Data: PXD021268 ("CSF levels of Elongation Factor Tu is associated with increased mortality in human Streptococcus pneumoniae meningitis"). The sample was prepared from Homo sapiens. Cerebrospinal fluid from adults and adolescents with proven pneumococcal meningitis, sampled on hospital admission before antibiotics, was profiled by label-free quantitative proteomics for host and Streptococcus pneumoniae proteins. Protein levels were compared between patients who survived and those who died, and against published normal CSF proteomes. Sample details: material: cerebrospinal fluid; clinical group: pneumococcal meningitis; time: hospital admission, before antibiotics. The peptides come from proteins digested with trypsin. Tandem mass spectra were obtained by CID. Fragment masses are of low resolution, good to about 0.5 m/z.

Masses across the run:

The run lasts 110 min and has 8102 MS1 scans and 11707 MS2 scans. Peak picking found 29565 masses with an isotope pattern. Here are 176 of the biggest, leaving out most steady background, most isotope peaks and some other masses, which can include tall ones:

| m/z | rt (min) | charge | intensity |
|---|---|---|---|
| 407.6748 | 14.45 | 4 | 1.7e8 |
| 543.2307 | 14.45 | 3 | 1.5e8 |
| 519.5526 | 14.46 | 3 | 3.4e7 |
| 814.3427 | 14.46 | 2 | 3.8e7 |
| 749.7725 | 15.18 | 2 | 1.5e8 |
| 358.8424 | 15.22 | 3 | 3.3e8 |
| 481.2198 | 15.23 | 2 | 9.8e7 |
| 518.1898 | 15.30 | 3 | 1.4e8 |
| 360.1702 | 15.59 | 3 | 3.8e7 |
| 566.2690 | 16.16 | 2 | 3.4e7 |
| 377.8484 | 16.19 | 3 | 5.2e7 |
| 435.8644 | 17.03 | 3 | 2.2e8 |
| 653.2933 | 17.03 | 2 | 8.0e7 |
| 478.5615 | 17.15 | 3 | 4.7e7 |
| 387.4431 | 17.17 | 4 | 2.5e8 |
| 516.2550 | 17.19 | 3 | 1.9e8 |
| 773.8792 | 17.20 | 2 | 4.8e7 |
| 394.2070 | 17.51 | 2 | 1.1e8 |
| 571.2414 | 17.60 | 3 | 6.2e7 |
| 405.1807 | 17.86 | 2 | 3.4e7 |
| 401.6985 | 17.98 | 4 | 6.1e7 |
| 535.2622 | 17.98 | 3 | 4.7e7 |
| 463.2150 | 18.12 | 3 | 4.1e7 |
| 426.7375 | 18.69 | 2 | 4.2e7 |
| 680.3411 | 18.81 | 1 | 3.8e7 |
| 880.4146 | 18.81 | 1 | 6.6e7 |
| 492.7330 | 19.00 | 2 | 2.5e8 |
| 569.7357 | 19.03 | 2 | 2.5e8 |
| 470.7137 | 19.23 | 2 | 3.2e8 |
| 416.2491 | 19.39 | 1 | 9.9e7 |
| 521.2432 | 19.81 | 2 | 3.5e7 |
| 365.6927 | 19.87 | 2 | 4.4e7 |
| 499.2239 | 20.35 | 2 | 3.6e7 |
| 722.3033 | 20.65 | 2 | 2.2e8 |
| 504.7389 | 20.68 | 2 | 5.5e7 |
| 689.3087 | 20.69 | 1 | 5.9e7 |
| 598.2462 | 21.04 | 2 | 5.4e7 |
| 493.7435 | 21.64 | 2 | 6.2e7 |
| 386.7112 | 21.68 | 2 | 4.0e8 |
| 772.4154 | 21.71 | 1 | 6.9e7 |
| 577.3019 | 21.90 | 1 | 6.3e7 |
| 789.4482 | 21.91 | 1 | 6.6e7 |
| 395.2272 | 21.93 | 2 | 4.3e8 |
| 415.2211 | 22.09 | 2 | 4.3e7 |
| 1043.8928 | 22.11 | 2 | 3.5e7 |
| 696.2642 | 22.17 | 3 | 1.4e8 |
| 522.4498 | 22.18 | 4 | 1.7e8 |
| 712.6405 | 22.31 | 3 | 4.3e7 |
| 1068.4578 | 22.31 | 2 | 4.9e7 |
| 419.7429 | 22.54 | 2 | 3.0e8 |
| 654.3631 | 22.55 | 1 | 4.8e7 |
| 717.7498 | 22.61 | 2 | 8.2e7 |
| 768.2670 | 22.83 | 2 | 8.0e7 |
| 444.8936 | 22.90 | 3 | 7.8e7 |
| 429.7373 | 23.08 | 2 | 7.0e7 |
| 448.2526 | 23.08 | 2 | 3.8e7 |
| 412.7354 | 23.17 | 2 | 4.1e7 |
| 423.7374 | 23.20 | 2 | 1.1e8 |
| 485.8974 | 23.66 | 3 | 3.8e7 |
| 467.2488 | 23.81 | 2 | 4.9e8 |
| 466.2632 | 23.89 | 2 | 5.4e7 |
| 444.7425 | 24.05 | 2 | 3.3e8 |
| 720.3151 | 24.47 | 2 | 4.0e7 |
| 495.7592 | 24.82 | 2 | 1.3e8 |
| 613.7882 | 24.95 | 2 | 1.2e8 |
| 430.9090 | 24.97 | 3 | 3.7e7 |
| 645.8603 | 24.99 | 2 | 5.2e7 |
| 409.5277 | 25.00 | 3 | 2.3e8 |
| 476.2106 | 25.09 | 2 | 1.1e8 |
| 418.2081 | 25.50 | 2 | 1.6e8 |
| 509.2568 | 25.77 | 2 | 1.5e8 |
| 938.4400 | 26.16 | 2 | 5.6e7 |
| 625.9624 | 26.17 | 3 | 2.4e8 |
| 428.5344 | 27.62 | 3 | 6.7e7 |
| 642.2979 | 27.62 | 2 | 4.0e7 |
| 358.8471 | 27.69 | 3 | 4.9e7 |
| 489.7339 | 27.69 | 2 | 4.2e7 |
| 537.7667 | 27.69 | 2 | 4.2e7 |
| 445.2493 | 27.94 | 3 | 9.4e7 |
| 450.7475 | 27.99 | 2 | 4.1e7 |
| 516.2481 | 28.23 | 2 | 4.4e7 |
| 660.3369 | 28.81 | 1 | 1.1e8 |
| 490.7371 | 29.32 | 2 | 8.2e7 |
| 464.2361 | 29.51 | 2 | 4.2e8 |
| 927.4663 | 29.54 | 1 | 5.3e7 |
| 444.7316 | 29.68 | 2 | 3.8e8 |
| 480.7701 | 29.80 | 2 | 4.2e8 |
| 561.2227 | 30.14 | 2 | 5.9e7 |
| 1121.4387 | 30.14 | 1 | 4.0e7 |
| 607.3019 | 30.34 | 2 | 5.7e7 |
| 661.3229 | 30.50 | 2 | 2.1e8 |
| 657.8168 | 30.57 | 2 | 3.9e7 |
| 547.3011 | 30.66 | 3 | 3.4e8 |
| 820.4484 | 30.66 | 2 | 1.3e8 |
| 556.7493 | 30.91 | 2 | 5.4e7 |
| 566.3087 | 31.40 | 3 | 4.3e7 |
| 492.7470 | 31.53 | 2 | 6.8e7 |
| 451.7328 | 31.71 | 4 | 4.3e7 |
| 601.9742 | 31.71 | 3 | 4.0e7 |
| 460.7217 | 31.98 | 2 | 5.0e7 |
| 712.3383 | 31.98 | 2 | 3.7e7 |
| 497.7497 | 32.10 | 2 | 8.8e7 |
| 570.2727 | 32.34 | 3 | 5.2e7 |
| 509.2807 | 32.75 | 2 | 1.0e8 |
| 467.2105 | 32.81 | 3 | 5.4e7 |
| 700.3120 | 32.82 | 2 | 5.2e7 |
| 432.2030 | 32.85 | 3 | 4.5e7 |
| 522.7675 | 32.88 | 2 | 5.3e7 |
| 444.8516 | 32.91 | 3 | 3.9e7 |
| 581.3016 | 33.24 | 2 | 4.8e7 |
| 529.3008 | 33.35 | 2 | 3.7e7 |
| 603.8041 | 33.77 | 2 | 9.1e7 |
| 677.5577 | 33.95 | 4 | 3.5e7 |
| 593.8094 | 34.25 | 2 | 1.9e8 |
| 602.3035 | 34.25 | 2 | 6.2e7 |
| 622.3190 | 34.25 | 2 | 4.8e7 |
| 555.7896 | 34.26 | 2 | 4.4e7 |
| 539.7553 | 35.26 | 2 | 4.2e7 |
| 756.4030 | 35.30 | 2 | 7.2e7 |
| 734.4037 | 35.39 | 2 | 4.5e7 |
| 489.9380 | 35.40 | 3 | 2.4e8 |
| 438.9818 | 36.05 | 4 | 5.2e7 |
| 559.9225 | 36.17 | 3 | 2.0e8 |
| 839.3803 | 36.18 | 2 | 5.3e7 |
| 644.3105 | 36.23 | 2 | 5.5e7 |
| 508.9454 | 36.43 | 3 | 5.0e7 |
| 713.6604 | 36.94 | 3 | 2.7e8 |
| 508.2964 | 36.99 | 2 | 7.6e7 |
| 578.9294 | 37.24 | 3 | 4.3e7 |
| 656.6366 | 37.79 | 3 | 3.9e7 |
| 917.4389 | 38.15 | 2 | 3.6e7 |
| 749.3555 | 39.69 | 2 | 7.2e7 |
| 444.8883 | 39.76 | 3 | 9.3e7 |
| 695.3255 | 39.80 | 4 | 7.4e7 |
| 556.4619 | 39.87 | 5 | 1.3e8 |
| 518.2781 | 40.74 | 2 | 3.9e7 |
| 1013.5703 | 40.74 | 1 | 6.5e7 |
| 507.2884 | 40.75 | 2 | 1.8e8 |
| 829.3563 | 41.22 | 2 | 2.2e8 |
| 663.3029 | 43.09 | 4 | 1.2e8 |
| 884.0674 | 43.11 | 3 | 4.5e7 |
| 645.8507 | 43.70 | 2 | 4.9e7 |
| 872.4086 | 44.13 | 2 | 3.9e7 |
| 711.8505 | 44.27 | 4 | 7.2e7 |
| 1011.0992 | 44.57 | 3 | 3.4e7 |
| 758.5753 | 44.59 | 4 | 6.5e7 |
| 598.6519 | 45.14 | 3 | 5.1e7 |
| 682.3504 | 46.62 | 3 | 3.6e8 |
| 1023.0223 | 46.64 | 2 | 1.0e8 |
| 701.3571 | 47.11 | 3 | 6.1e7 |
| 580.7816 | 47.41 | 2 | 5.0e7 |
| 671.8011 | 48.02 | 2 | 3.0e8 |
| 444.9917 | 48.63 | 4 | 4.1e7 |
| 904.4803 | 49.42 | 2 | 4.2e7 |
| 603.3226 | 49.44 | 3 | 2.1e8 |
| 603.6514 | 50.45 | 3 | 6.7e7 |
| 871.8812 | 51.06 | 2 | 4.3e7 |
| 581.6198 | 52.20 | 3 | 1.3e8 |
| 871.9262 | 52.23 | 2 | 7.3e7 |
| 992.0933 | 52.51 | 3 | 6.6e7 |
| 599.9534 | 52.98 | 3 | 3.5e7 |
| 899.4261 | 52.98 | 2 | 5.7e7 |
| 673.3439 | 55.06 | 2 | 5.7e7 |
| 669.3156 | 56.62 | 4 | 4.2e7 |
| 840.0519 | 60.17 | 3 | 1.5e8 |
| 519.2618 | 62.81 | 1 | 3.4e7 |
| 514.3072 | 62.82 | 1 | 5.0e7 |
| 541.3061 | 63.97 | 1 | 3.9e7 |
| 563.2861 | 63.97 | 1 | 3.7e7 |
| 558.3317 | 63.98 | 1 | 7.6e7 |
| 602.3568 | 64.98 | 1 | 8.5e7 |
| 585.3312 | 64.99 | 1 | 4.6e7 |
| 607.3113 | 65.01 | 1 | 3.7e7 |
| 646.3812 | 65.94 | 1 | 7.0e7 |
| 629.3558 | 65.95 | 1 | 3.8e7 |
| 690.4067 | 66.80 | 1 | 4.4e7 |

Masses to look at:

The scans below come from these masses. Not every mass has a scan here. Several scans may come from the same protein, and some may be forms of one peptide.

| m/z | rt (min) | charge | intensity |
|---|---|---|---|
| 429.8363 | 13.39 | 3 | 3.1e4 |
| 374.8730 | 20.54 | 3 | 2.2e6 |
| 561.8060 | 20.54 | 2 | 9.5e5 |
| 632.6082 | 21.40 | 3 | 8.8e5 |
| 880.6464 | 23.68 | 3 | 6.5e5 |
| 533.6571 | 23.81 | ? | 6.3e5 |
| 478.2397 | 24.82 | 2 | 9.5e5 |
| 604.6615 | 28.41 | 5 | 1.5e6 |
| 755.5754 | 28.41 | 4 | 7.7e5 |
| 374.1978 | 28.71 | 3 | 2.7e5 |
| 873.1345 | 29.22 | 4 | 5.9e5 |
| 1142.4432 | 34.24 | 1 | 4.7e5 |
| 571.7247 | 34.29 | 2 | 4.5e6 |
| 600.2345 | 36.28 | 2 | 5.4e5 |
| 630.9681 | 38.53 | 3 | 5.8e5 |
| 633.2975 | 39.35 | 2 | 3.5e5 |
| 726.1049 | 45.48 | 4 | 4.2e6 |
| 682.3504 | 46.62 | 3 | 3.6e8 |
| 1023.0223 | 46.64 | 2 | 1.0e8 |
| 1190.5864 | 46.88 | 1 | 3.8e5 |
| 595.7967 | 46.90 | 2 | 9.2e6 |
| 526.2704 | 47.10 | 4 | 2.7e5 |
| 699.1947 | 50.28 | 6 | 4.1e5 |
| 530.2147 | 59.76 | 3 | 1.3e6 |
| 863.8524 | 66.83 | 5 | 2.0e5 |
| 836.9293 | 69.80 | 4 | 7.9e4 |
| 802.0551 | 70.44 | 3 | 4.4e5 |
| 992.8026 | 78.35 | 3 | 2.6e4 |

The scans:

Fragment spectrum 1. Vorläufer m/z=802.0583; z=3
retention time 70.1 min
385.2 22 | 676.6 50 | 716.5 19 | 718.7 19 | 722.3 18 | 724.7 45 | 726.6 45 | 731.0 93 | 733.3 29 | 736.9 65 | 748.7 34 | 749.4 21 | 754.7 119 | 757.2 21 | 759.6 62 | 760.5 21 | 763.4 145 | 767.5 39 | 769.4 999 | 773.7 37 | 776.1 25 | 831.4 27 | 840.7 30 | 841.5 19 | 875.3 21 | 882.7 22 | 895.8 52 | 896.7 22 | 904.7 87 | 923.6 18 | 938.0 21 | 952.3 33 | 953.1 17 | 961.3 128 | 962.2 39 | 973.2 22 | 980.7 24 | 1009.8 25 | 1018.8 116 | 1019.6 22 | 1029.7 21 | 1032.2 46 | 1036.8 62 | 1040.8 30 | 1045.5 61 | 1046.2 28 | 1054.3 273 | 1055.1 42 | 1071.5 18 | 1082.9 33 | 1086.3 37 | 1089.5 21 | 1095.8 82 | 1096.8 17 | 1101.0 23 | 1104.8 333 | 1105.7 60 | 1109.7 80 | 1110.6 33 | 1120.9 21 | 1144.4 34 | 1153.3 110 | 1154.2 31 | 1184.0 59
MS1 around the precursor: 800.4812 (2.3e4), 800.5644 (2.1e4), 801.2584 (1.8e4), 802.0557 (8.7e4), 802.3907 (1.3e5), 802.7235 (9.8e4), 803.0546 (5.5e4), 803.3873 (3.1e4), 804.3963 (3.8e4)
Interpreted peaks: none made
Best hit: no peptide assigned

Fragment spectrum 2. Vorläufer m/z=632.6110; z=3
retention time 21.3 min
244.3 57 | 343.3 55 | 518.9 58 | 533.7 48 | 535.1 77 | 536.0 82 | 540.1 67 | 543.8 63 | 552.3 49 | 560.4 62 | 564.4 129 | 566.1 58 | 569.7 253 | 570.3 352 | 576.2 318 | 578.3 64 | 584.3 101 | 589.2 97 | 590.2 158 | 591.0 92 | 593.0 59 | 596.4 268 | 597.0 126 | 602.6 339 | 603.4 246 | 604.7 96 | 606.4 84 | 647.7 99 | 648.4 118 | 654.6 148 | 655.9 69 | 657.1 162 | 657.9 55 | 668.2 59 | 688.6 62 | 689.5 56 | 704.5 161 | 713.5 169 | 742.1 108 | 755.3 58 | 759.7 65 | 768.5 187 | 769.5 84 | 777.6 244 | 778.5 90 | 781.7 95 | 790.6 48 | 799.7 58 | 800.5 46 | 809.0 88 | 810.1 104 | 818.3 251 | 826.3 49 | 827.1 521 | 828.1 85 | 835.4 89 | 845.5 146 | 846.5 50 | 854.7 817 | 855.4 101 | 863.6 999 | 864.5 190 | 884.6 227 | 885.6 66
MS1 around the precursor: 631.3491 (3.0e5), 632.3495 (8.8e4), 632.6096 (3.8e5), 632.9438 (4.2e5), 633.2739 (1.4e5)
Interpreted peaks: none made
Best hit: no confident match

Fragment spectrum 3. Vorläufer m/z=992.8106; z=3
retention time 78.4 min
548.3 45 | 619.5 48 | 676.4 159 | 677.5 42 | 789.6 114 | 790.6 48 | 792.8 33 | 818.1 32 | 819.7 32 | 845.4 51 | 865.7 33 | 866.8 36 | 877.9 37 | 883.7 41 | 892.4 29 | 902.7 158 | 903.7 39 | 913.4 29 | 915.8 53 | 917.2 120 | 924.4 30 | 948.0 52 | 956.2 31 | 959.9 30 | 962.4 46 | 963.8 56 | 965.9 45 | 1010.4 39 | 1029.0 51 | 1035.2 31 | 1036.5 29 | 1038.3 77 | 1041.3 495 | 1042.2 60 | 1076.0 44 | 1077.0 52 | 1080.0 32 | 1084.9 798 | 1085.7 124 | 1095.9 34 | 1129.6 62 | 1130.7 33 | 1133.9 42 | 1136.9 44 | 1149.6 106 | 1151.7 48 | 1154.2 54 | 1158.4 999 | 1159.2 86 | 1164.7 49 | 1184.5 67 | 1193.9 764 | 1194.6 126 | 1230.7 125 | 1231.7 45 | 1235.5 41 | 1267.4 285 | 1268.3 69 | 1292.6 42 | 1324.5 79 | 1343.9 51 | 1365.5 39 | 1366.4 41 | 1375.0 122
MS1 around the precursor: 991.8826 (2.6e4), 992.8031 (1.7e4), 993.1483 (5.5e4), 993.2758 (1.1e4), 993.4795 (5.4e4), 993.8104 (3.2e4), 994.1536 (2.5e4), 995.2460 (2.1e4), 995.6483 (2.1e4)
Interpreted peaks: none made
Best hit: not identified

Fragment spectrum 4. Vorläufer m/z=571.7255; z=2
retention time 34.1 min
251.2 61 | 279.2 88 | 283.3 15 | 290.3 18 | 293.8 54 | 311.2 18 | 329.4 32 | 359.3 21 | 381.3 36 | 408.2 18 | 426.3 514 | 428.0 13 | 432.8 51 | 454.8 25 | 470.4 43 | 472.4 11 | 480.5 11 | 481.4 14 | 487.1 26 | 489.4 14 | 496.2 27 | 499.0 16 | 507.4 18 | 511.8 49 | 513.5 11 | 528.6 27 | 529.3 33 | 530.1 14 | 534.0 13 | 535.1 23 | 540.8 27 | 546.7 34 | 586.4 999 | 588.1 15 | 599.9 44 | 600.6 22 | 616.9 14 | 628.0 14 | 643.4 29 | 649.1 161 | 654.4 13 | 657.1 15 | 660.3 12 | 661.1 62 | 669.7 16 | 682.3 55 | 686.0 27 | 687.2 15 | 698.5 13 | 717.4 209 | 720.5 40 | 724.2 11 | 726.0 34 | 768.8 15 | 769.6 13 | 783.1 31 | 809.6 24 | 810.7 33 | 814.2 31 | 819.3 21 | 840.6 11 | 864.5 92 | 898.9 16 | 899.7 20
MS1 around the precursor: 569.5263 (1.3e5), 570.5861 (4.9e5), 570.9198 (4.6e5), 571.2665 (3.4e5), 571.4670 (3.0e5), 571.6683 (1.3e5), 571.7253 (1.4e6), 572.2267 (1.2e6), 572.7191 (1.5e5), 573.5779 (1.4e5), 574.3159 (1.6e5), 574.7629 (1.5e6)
Interpreted peaks: 329.4 (y3), 586.4 (y5), 293.8 (y5^2+), 717.4 (y6), 359.3 (y6^2+), 864.5 (y7), 432.8 (y7^2+), 279.2 (b2), 426.3 (b3), 251.2 (a2), 529.3 (a4)
Best hit: DYFMPC[+57.0215]PGR [firm, 98%]

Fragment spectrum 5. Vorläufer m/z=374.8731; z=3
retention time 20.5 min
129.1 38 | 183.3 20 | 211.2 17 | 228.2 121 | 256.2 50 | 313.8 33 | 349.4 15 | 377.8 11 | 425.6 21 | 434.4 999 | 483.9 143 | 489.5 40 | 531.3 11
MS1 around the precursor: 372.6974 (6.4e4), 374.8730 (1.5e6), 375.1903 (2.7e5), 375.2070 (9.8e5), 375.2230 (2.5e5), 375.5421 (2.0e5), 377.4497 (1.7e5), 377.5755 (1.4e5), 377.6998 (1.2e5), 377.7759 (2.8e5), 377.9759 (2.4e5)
Interpreted peaks: 313.8 (y5^2+), 434.4 (y8^2+), 483.9 (y9^2+), 256.2 (b2), 129.1 (a1), 228.2 (a2)
Best hit: [+57.0215]-VVLGAHNLSR [good, 85%]; alternatively other [speculative, 15%]

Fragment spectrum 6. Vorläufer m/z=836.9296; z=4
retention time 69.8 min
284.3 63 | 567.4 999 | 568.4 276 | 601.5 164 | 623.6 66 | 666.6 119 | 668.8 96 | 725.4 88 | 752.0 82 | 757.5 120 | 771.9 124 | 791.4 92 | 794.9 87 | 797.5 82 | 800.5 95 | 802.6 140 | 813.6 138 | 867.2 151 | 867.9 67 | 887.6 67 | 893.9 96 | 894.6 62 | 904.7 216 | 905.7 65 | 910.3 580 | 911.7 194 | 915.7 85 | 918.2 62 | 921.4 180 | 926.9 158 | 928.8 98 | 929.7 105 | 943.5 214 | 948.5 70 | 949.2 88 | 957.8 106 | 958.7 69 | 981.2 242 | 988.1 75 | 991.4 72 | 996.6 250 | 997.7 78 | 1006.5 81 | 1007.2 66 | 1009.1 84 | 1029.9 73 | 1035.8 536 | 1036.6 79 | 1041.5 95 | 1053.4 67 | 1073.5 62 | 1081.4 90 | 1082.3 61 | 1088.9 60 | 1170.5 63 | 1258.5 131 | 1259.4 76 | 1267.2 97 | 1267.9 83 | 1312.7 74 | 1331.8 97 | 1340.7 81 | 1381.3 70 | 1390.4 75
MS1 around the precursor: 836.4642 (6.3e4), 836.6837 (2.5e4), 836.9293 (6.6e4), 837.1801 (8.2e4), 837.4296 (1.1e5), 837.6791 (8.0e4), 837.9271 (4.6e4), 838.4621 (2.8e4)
Interpreted peaks: 567.4 (y5), 284.3 (y5^2+), 666.6 (y6), 813.6 (y7), 1340.7 (y11), 791.4 (y13^2+), 904.7 (y15^2+), 996.6 (y17^2+), 1053.4 (y18^2+), 1088.9 (y19^2+), 1170.5 (y20^2+), 867.2 (y23^3+), 910.3 (y24^3+), 981.2 (y26^3+), 1006.5 (b9), 601.5 (b5-17), 800.5 (b7-18), 568.4 (y5 13C)
Best hit: QLYNVEATSYALLALLQLKDFDFVPPVVR, carrying a sodium ion in place of a proton (+21.982 Da) at an undetermined site [tentative, 40%]; alternatively other [tentative, 60%]

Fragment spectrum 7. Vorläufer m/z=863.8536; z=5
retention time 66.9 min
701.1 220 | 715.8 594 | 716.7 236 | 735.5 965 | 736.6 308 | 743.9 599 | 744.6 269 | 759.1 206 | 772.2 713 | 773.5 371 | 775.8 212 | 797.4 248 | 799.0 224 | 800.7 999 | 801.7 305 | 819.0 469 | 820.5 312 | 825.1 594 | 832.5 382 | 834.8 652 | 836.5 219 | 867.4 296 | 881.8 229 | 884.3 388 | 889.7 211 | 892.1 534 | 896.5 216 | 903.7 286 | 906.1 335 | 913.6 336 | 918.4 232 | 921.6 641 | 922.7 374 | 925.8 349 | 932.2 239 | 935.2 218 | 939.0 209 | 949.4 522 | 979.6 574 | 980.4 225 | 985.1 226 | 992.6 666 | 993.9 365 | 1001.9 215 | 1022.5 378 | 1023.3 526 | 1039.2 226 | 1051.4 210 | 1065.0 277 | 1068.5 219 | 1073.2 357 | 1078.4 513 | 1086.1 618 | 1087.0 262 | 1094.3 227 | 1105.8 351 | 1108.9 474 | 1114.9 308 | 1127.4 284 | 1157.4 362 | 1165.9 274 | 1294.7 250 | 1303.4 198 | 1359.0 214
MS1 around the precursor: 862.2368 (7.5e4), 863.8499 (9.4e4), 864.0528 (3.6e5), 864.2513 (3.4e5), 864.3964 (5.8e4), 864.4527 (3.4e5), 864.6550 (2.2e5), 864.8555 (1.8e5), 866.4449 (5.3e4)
Interpreted peaks: none made
Best hit: no confident match

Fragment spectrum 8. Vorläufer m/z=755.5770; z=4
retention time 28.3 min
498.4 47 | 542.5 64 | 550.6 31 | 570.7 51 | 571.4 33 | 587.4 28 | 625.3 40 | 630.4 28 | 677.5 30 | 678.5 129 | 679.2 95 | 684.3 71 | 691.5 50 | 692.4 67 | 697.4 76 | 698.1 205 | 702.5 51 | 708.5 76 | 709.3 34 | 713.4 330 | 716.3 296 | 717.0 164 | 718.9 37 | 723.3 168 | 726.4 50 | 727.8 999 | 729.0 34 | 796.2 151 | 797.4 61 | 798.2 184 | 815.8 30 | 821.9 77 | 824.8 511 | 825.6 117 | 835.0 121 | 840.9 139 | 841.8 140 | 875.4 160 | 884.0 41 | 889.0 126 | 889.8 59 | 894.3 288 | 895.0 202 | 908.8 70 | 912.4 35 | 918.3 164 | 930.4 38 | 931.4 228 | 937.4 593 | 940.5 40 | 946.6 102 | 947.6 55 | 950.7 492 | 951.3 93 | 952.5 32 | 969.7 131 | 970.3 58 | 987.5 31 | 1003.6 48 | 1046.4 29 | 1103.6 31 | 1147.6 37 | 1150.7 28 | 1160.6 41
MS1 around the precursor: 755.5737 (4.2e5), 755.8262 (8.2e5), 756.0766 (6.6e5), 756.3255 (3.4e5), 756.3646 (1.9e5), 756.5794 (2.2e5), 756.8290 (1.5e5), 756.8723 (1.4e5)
Interpreted peaks: 498.4 (y4), 946.6 (y8), 727.8 (y12^2+), 824.8 (y14^2+), 678.5 (y17^3+), 1160.6 (y20^2+), 840.9 (y22^3+), 894.3 (y23^3+), 969.7 (y25^3+), 930.4 (b8), 987.5 (b9), 940.5 (b17^2+), 912.4 (b8-18), 937.4 (y16^2+ or y24^3+), 947.6 (y8 13C)
Best hit: LPEC[+57.0215]EADDGC[+57.0215]PKPPEIAH[+57.0215]GYVEHSVR [tentative, 45%]; alternatively LPEC[+57.0215]EADDGC[+57.0215]PKPPEIAHGYVE[+57.0215]HSVR [speculative, 15%]; alternatively LPEC[+57.0215]EADDGC[+57.0215]PKPPEIAHGYVEH[+57.0215]SVR [speculative, 5%]; alternatively other [speculative, 35%]
Same sequence; the site is what is uncertain.

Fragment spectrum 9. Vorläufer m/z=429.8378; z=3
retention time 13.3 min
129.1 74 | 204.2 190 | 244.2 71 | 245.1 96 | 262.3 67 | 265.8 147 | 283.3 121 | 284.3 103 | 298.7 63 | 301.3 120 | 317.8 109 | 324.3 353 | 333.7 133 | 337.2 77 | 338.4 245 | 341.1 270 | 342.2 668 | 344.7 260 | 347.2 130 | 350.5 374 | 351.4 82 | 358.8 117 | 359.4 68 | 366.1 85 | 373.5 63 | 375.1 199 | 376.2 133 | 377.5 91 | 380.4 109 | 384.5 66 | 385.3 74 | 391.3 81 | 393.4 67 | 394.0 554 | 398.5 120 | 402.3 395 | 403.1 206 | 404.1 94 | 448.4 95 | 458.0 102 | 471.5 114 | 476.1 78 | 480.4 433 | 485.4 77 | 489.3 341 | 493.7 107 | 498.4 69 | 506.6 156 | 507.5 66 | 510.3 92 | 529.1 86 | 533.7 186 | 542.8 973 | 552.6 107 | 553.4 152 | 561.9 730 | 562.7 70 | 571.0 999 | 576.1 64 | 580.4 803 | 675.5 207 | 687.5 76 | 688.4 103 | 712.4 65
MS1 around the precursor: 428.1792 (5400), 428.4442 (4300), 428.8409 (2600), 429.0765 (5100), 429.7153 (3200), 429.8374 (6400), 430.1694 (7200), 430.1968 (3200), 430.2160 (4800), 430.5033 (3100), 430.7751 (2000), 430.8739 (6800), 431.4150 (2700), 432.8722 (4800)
Interpreted peaks: 204.2 (y2), 576.1 (y5), 489.3 (y8^2+), 571.0 (y9^2+), 485.4 (b7^2+), 542.8 (b8^2+), 129.1 (y1-18), 448.4 (y4 or b3)
Best hit: FYHPEKEDGK plus a calcium ion in place of two protons (+37.947 Da), site not determined [good, 90%]

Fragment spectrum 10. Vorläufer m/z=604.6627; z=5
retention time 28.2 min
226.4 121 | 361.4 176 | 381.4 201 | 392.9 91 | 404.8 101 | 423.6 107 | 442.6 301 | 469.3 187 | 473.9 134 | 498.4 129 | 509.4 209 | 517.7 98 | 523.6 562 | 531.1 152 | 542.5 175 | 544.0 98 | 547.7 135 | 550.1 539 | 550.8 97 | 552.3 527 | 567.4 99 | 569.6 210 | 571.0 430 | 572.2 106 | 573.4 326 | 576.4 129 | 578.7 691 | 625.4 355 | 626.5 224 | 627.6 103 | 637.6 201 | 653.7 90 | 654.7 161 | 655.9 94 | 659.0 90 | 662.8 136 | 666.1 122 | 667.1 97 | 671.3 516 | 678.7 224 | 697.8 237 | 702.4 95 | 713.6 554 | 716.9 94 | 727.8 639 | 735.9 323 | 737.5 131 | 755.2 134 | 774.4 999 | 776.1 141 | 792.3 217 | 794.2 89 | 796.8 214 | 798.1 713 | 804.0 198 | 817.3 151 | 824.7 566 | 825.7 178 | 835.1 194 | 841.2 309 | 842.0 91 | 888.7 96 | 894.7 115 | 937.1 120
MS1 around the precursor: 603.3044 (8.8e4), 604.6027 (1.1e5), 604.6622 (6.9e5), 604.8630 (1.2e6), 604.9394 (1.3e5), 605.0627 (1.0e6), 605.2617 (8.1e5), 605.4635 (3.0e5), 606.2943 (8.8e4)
Interpreted peaks: 361.4 (y3), 498.4 (y4), 473.9 (y8^2+), 571.0 (y9^2+), 776.1 (y13^2+), 824.7 (y14^2+), 550.1 (y14^3+), 888.7 (y15^2+), 937.1 (y16^2+), 625.4 (y16^3+), 774.4 (y20^3+), 798.1 (y21^3+)
Best hit: LPEC[+57.0215]EADDGC[+57.0215]PKPPEIAH[+57.0215]GYVEHSVR [tentative, 50%]; alternatively LPEC[+57.0215]EADDGC[+57.0215]PKPPEIAHGYVE[+57.0215]HSVR [speculative, 10%]; alternatively LPEC[+57.0215]EADDGC[+57.0215]PKPPEIAHGYVEH[+57.0215]SVR [speculative, 5%]; alternatively other [speculative, 35%]
Same sequence; the site is what is uncertain.

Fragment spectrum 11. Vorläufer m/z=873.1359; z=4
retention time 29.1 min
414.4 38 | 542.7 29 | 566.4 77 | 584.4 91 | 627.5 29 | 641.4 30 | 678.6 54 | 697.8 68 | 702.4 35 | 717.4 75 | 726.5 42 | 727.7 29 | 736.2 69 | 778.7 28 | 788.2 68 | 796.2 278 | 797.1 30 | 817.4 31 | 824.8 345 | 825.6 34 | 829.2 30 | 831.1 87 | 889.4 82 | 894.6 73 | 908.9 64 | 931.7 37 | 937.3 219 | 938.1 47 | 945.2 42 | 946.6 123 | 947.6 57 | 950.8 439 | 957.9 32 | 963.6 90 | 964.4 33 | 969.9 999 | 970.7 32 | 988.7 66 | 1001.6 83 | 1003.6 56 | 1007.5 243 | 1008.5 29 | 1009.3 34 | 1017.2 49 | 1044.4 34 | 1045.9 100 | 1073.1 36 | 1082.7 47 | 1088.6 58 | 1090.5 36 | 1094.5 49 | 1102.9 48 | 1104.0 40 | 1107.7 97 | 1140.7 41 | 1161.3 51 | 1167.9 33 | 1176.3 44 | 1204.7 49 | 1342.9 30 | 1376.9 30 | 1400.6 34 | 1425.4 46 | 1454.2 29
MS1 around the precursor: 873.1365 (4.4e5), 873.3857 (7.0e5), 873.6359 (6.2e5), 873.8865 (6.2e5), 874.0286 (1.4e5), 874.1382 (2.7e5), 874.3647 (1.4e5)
Interpreted peaks: none made
Best hit: none found

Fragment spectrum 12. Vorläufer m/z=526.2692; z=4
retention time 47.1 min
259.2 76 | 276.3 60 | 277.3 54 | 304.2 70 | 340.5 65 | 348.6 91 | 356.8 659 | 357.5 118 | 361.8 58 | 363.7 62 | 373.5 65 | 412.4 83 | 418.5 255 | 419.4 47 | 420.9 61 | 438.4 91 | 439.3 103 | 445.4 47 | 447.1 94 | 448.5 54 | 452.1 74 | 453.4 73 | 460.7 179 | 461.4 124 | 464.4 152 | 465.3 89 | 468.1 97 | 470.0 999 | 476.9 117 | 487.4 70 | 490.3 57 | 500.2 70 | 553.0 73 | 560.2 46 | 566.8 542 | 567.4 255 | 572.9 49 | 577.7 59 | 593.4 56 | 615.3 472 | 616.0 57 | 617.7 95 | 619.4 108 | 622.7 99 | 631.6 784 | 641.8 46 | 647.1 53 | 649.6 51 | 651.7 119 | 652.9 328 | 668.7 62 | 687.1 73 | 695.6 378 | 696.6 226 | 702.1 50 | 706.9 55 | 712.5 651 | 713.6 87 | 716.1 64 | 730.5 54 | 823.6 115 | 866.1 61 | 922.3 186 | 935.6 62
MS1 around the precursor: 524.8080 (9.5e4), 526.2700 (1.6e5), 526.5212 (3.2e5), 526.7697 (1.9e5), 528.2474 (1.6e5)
Interpreted peaks: 373.5 (y3), 487.4 (y4), 615.3 (y5), 712.5 (y6), 356.8 (y6^2+), 304.2 (b2), 412.4 (b6^2+), 566.8 (b9^2+), 631.6 (b10^2+), 922.3 (b15^2+), 476.9 (y8-18^2+), 622.7 (b10-18^2+), 276.3 (a2), 823.6 (b6 or y7-18), 713.6 (y6 13C)
Best hit: [+57.0215]-VFDEFKPLVEEPQNLIK [fair, 70%]; alternatively other [speculative, 30%]

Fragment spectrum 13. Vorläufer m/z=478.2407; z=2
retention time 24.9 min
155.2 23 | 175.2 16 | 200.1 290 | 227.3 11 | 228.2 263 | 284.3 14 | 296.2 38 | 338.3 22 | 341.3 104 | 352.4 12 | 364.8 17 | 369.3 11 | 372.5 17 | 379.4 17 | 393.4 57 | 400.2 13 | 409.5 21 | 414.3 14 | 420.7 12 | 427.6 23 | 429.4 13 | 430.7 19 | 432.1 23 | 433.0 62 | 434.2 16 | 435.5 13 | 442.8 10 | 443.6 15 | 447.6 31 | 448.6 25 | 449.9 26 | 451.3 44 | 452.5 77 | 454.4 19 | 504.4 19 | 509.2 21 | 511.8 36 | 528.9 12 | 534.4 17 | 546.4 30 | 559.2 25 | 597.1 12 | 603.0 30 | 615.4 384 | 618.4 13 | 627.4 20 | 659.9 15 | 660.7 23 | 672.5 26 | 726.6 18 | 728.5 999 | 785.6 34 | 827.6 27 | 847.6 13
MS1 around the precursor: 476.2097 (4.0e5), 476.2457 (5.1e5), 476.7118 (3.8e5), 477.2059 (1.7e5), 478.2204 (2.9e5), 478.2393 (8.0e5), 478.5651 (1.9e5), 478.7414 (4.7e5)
Interpreted peaks: 338.3 (y2), 452.5 (y3), 615.4 (y4), 728.5 (y5), 827.6 (y6), 228.2 (b2), 341.3 (b3), 200.1 (a2)
Best hit: [+57.0215]-AVLYNYR [good, 85%]; alternatively other [speculative, 15%]

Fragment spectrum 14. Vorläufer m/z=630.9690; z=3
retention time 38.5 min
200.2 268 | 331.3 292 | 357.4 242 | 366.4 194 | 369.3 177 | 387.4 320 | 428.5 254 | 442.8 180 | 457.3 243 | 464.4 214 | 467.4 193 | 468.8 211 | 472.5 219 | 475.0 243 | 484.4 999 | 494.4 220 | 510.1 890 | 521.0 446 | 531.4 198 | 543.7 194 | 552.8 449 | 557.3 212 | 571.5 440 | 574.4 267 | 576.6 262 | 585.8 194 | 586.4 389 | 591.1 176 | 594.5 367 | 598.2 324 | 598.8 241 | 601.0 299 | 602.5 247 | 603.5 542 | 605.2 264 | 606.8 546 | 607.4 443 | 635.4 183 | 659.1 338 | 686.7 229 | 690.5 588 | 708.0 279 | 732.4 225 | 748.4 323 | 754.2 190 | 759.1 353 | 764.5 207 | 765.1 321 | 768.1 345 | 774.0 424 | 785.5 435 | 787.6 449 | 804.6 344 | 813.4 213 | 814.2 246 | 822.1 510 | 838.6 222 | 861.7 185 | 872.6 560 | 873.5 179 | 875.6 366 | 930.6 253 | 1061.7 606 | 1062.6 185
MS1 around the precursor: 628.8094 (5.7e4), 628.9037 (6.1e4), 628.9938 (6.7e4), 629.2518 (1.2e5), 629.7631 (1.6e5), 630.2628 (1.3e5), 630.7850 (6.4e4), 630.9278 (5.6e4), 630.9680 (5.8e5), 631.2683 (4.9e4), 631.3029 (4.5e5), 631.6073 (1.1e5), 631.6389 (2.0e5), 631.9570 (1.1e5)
Interpreted peaks: 357.4 (y3), 428.5 (y4), 557.3 (y5), 787.6 (y7), 472.5 (y9^2+), 748.4 (b7), 475.0 (b9^2+), 552.8 (b11^2+), 603.5 (b12^2+), 732.4 (b14^2+), 768.1 (b15^2+), 494.4 (b10-18^2+), 594.5 (b12-18^2+), 659.1 (b13-18^2+), 759.1 (b15-18^2+)
Best hit: [+57.0215]-VFSNGADLSGVTEEAPLK [speculative, 30%]; alternatively VFSNGAD[+57.0215]LSGVTEEAPLK [speculative, 5%]; alternatively other [fair, 65%]
Same sequence; the site is what is uncertain.

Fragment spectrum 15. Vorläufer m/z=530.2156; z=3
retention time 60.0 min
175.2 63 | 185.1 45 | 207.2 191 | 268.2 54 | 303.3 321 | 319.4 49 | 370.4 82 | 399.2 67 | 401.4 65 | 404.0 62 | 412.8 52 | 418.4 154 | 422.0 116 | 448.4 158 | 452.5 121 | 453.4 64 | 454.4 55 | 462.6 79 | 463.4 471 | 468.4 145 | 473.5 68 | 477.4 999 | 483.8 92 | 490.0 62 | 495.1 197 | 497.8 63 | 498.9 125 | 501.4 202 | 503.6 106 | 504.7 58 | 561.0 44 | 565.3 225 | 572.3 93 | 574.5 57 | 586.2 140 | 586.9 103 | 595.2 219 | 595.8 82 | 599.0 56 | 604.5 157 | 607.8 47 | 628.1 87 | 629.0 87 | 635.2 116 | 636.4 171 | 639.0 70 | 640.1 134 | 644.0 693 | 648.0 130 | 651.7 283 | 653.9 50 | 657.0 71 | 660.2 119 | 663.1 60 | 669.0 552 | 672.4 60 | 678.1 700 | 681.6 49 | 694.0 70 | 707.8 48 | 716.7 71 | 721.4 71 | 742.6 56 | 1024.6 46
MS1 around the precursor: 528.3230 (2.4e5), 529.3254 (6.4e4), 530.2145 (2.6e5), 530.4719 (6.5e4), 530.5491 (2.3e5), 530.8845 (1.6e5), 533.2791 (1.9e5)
Interpreted peaks: none made
Best hit: no confident match

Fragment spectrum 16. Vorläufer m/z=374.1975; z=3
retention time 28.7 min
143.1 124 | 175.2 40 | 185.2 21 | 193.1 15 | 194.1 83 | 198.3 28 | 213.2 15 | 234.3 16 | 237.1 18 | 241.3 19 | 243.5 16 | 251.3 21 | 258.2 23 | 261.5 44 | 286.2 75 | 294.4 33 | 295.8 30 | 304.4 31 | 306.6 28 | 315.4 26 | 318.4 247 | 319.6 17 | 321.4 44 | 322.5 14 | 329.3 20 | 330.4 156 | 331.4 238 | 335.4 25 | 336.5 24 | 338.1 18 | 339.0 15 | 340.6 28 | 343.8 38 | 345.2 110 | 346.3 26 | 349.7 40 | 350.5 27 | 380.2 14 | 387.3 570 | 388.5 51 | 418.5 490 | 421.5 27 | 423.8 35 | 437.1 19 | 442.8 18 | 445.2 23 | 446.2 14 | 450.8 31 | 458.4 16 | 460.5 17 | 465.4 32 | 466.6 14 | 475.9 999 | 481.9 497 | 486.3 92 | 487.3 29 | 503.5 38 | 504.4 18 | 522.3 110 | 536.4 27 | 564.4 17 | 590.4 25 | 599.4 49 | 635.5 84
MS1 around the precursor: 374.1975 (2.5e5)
Interpreted peaks: 175.2 (y1), 387.3 (y3), 194.1 (y3^2+), 486.3 (y4), 599.4 (y5), 418.5 (y7^2+), 475.9 (y8^2+), 286.2 (b2), 522.3 (b4), 635.5 (b5), 318.4 (b5^2+), 143.1 (a1), 258.2 (a2), 388.5 (y3 13C), 487.3 (y4 13C)
Best hit: [+57.0215]-IDVHLVPDR [fair, 75%]; alternatively other [speculative, 25%]

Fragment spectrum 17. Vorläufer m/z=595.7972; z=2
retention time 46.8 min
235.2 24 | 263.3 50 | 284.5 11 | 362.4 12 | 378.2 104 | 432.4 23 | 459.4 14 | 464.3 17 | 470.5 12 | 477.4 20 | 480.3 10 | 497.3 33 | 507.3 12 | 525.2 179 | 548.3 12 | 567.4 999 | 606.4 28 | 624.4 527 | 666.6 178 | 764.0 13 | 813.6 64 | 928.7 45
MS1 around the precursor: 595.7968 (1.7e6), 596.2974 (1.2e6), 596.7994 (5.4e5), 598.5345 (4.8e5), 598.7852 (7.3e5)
Interpreted peaks: 470.5 (y4), 567.4 (y5), 666.6 (y6), 813.6 (y7), 928.7 (y8), 263.3 (b2), 378.2 (b3), 525.2 (b4), 624.4 (b5), 507.3 (b4-18), 606.4 (b5-18), 235.2 (a2), 497.3 (a4)
Best hit: DFDFVPPVVR [firm, 99%]

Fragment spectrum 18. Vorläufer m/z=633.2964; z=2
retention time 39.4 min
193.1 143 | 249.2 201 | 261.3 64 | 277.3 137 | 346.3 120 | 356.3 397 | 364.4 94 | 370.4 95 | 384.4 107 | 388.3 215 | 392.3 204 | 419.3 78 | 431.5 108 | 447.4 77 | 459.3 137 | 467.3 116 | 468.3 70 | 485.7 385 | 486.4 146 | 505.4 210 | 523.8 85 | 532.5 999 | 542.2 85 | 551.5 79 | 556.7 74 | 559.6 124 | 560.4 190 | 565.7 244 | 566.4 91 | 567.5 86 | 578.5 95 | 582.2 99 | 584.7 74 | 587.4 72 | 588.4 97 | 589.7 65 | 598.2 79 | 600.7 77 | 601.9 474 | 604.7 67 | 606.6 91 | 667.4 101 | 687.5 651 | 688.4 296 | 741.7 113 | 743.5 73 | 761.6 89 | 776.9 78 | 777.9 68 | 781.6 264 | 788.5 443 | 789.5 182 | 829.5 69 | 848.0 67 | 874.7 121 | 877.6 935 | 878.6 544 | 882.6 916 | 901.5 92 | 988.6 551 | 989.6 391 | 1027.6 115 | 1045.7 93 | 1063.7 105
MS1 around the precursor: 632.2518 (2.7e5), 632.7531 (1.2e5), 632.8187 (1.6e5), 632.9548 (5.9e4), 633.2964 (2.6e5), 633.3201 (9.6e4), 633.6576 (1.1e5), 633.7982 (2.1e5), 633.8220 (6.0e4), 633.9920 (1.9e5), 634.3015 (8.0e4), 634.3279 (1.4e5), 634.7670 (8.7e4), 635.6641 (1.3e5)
Interpreted peaks: 261.3 (y2), 392.3 (y3), 505.4 (y4), 781.6 (y6), 882.6 (y7), 1045.7 (y8), 384.4 (b2), 761.6 (b5), 874.7 (b6), 467.3 (b3-18), 743.5 (b5-18), 193.1 (a1), 356.3 (a2)
Best hit: [+57.0215]-YYTYLIMNK [fair, 65%]; alternatively other [speculative, 35%]

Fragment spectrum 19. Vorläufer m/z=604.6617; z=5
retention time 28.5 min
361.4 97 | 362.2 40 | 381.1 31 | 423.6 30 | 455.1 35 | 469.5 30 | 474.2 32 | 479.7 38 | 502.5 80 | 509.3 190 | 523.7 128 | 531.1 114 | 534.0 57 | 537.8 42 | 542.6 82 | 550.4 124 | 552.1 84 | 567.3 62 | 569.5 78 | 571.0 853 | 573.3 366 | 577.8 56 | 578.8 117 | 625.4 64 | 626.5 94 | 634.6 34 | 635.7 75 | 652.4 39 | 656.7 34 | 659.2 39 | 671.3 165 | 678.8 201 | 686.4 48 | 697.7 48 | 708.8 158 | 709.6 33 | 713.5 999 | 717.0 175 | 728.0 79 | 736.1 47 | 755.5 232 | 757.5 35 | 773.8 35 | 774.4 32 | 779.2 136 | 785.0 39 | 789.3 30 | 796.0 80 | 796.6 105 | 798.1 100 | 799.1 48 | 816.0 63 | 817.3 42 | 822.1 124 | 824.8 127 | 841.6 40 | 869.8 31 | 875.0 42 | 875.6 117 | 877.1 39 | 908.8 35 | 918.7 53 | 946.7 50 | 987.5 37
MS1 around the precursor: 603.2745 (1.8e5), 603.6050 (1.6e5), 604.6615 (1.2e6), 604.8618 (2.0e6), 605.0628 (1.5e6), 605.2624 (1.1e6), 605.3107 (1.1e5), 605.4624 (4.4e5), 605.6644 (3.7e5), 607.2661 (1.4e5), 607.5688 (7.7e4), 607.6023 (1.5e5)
Interpreted peaks: 361.4 (y3), 796.0 (y14^2+), 531.1 (y14^3+), 717.0 (y19^3+), 822.1 (y22^3+), 987.5 (b8)
Best hit: [+57.0215]-LPEC[+57.0215]EADDGC[+57.0215]PKPPEIAHGYVEHSVR [tentative, 45%]; alternatively LPEC[+57.0215]E[+57.0215]ADDGC[+57.0215]PKPPEIAHGYVEHSVR [speculative, 10%]; alternatively LPE[+57.0215]C[+57.0215]EADDGC[+57.0215]PKPPEIAHGYVEHSVR [speculative, 10%]; alternatively other [speculative, 35%]
Same sequence; the site is what is uncertain.

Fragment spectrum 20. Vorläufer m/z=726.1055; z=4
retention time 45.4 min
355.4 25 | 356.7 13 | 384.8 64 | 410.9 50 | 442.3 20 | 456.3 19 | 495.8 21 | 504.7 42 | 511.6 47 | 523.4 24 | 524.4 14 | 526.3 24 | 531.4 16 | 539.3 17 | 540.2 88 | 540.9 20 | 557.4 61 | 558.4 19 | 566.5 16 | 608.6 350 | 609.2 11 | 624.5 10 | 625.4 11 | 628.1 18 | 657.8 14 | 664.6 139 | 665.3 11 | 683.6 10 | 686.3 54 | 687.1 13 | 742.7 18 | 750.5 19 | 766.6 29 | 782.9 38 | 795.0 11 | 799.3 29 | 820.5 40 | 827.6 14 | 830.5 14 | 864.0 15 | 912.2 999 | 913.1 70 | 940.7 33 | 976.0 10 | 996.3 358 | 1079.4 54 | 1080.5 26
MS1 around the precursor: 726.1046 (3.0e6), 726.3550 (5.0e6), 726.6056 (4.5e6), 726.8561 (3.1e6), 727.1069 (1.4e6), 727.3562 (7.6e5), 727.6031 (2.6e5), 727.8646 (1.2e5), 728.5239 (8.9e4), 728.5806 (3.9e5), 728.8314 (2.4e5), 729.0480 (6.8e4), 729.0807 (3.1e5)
Interpreted peaks: 912.2 (y16^2+), 608.6 (y16^3+), 940.7 (y17^2+), 511.6 (b9^2+), 1079.4 (b10), 540.2 (b10^2+), 523.4 (y5-18), 1080.5 (b10 13C)
Best hit: RC[+57.0215]SQDC[+57.0215]GTGGPSTLQYRLLPLPLGVR [tentative, 60%]; alternatively other [tentative, 40%]

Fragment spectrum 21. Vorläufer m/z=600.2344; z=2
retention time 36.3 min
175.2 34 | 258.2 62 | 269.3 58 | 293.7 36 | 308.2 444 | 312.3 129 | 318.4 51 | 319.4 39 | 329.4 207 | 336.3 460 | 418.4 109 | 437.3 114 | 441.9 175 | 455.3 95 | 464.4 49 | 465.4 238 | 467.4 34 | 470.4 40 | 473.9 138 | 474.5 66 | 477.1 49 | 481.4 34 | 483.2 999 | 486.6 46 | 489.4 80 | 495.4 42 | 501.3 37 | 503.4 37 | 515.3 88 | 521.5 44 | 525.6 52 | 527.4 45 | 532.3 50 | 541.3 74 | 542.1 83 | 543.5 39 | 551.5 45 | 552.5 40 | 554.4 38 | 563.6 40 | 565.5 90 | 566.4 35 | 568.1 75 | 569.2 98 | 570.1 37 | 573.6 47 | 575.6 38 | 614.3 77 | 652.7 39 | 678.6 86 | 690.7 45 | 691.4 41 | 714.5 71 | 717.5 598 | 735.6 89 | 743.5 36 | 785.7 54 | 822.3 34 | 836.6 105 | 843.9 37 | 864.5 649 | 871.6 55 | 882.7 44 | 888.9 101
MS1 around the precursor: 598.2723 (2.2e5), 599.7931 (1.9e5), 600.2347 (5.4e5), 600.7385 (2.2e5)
Against scan 4, this peptide measures about 57.02 Da heavier. The peaks in common include that scan's y3, y6 and y7. Shifted by that mass: scan 4's b2 to 336.3, b3 to 483.2.
Interpreted peaks: 175.2 (y1), 329.4 (y3), 489.4 (y4), 717.5 (y6), 864.5 (y7), 336.3 (b2), 483.2 (b3), 614.3 (b4), 871.6 (b6), 312.3 (y3-17), 318.4 (b2-18), 465.4 (b3-18), 308.2 (a2), 455.3 (a3)
Best hit: [+57.0215]-DYFMPC[+57.0215]PGR [tentative, 60%]; alternatively D[+57.0215]YFMPC[+57.0215]PGR [speculative, 10%]; alternatively other [speculative, 30%]
Same sequence; the site is what is uncertain.

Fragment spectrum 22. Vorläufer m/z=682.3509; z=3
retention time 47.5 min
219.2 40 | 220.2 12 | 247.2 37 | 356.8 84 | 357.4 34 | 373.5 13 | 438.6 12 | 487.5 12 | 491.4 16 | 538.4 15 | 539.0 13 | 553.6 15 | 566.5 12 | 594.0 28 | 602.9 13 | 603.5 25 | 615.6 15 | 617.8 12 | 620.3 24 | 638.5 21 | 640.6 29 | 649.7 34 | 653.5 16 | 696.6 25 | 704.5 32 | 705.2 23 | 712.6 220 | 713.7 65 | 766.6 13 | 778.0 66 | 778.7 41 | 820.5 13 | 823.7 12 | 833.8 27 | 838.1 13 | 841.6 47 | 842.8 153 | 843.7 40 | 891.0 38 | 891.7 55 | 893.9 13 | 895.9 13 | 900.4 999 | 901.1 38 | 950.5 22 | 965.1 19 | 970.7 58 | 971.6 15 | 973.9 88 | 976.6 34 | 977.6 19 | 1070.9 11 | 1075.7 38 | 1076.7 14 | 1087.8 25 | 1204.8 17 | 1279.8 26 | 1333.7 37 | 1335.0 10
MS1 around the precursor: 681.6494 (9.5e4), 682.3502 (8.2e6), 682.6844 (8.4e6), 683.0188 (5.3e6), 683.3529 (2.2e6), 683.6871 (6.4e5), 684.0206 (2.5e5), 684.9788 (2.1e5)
Interpreted peaks: 712.6 (y6), 356.8 (y6^2+), 841.6 (y7), 970.7 (y8), 1279.8 (y11), 640.6 (y11^2+), 704.5 (y12^2+), 778.0 (y13^2+), 842.8 (y14^2+), 900.4 (y15^2+), 973.9 (y16^2+), 649.7 (y16^3+), 247.2 (b2), 638.5 (b5), 976.6 (b8), 1075.7 (b9), 1204.8 (b10), 1333.7 (b11), 620.3 (b5-18), 594.0 (b10-18^2+), 219.2 (a2), 713.7 (y6 13C), 971.6 (y8 13C), 977.6 (b8 13C), 1076.7 (b9 13C)
Best hit: VFDEFKPLVEEPQNLIK [firm, 99%]

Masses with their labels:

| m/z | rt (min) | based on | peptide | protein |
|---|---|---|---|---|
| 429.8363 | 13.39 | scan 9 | FYHPEKEDGK plus a calcium ion in place of two protons (+37.947 Da), site not determined | C3 |
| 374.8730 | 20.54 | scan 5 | [+57.0215]-VVLGAHNLSR | ELANE |
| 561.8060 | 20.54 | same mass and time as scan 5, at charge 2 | [+57.0215]-VVLGAHNLSR | ELANE |
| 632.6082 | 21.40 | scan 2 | unknown | - |
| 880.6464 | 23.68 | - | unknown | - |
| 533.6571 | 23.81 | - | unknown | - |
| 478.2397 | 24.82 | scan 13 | [+57.0215]-AVLYNYR | C3 |
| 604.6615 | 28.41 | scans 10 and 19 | LPEC[+57.0215]EADDGC[+57.0215]PKPPEIAH[+57.0215]GYVEHSVR (uncertain) | HP, if the peptide is right |
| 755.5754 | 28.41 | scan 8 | LPEC[+57.0215]EADDGC[+57.0215]PKPPEIAH[+57.0215]GYVEHSVR (only a guess) | HP, if the peptide is right |
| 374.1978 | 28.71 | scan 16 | [+57.0215]-IDVHLVPDR (uncertain) | CFH, if the peptide is right |
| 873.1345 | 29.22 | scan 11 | unknown | - |
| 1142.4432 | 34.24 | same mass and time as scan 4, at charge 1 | DYFMPC[+57.0215]PGR | HPX |
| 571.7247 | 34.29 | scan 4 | DYFMPC[+57.0215]PGR | HPX |
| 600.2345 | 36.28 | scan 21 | [+57.0215]-DYFMPC[+57.0215]PGR (uncertain) | HPX, if the peptide is right |
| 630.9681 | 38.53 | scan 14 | [+57.0215]-VFSNGADLSGVTEEAPLK (only a guess) | SERPINA1, if the peptide is right |
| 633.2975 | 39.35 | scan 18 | [+57.0215]-YYTYLIMNK (uncertain) | C3, if the peptide is right |
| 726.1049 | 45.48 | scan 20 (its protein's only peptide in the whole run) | RC[+57.0215]SQDC[+57.0215]GTGGPSTLQYRLLPLPLGVR (uncertain) | HMCN2, if the peptide is right (rests on one peptide) |
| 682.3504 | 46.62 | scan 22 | VFDEFKPLVEEPQNLIK | ALB |
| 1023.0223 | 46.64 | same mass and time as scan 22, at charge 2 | VFDEFKPLVEEPQNLIK | ALB |
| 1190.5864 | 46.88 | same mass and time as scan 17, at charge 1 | DFDFVPPVVR | C3 |
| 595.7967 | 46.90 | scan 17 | DFDFVPPVVR | C3 |
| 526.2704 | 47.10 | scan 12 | [+57.0215]-VFDEFKPLVEEPQNLIK (uncertain) | ALB, if the peptide is right |
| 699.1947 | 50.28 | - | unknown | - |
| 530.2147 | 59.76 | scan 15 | unknown | - |
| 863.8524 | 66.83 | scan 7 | unknown | - |
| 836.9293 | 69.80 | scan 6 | QLYNVEATSYALLALLQLKDFDFVPPVVR plus a sodium ion in place of a proton (+21.982 Da), site not determined (only a guess) | C3, if the peptide is right |
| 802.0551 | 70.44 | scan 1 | unknown | - |
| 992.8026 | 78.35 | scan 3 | unknown | - |

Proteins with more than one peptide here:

- Scans 9, 13 and 17: 3 peptides of Complement C3 (C3, P01024). These scans cover residues 849-855, 1245-1254 and 1492-1501 of its 1663 residues. Scans 6 and 18 may belong here too.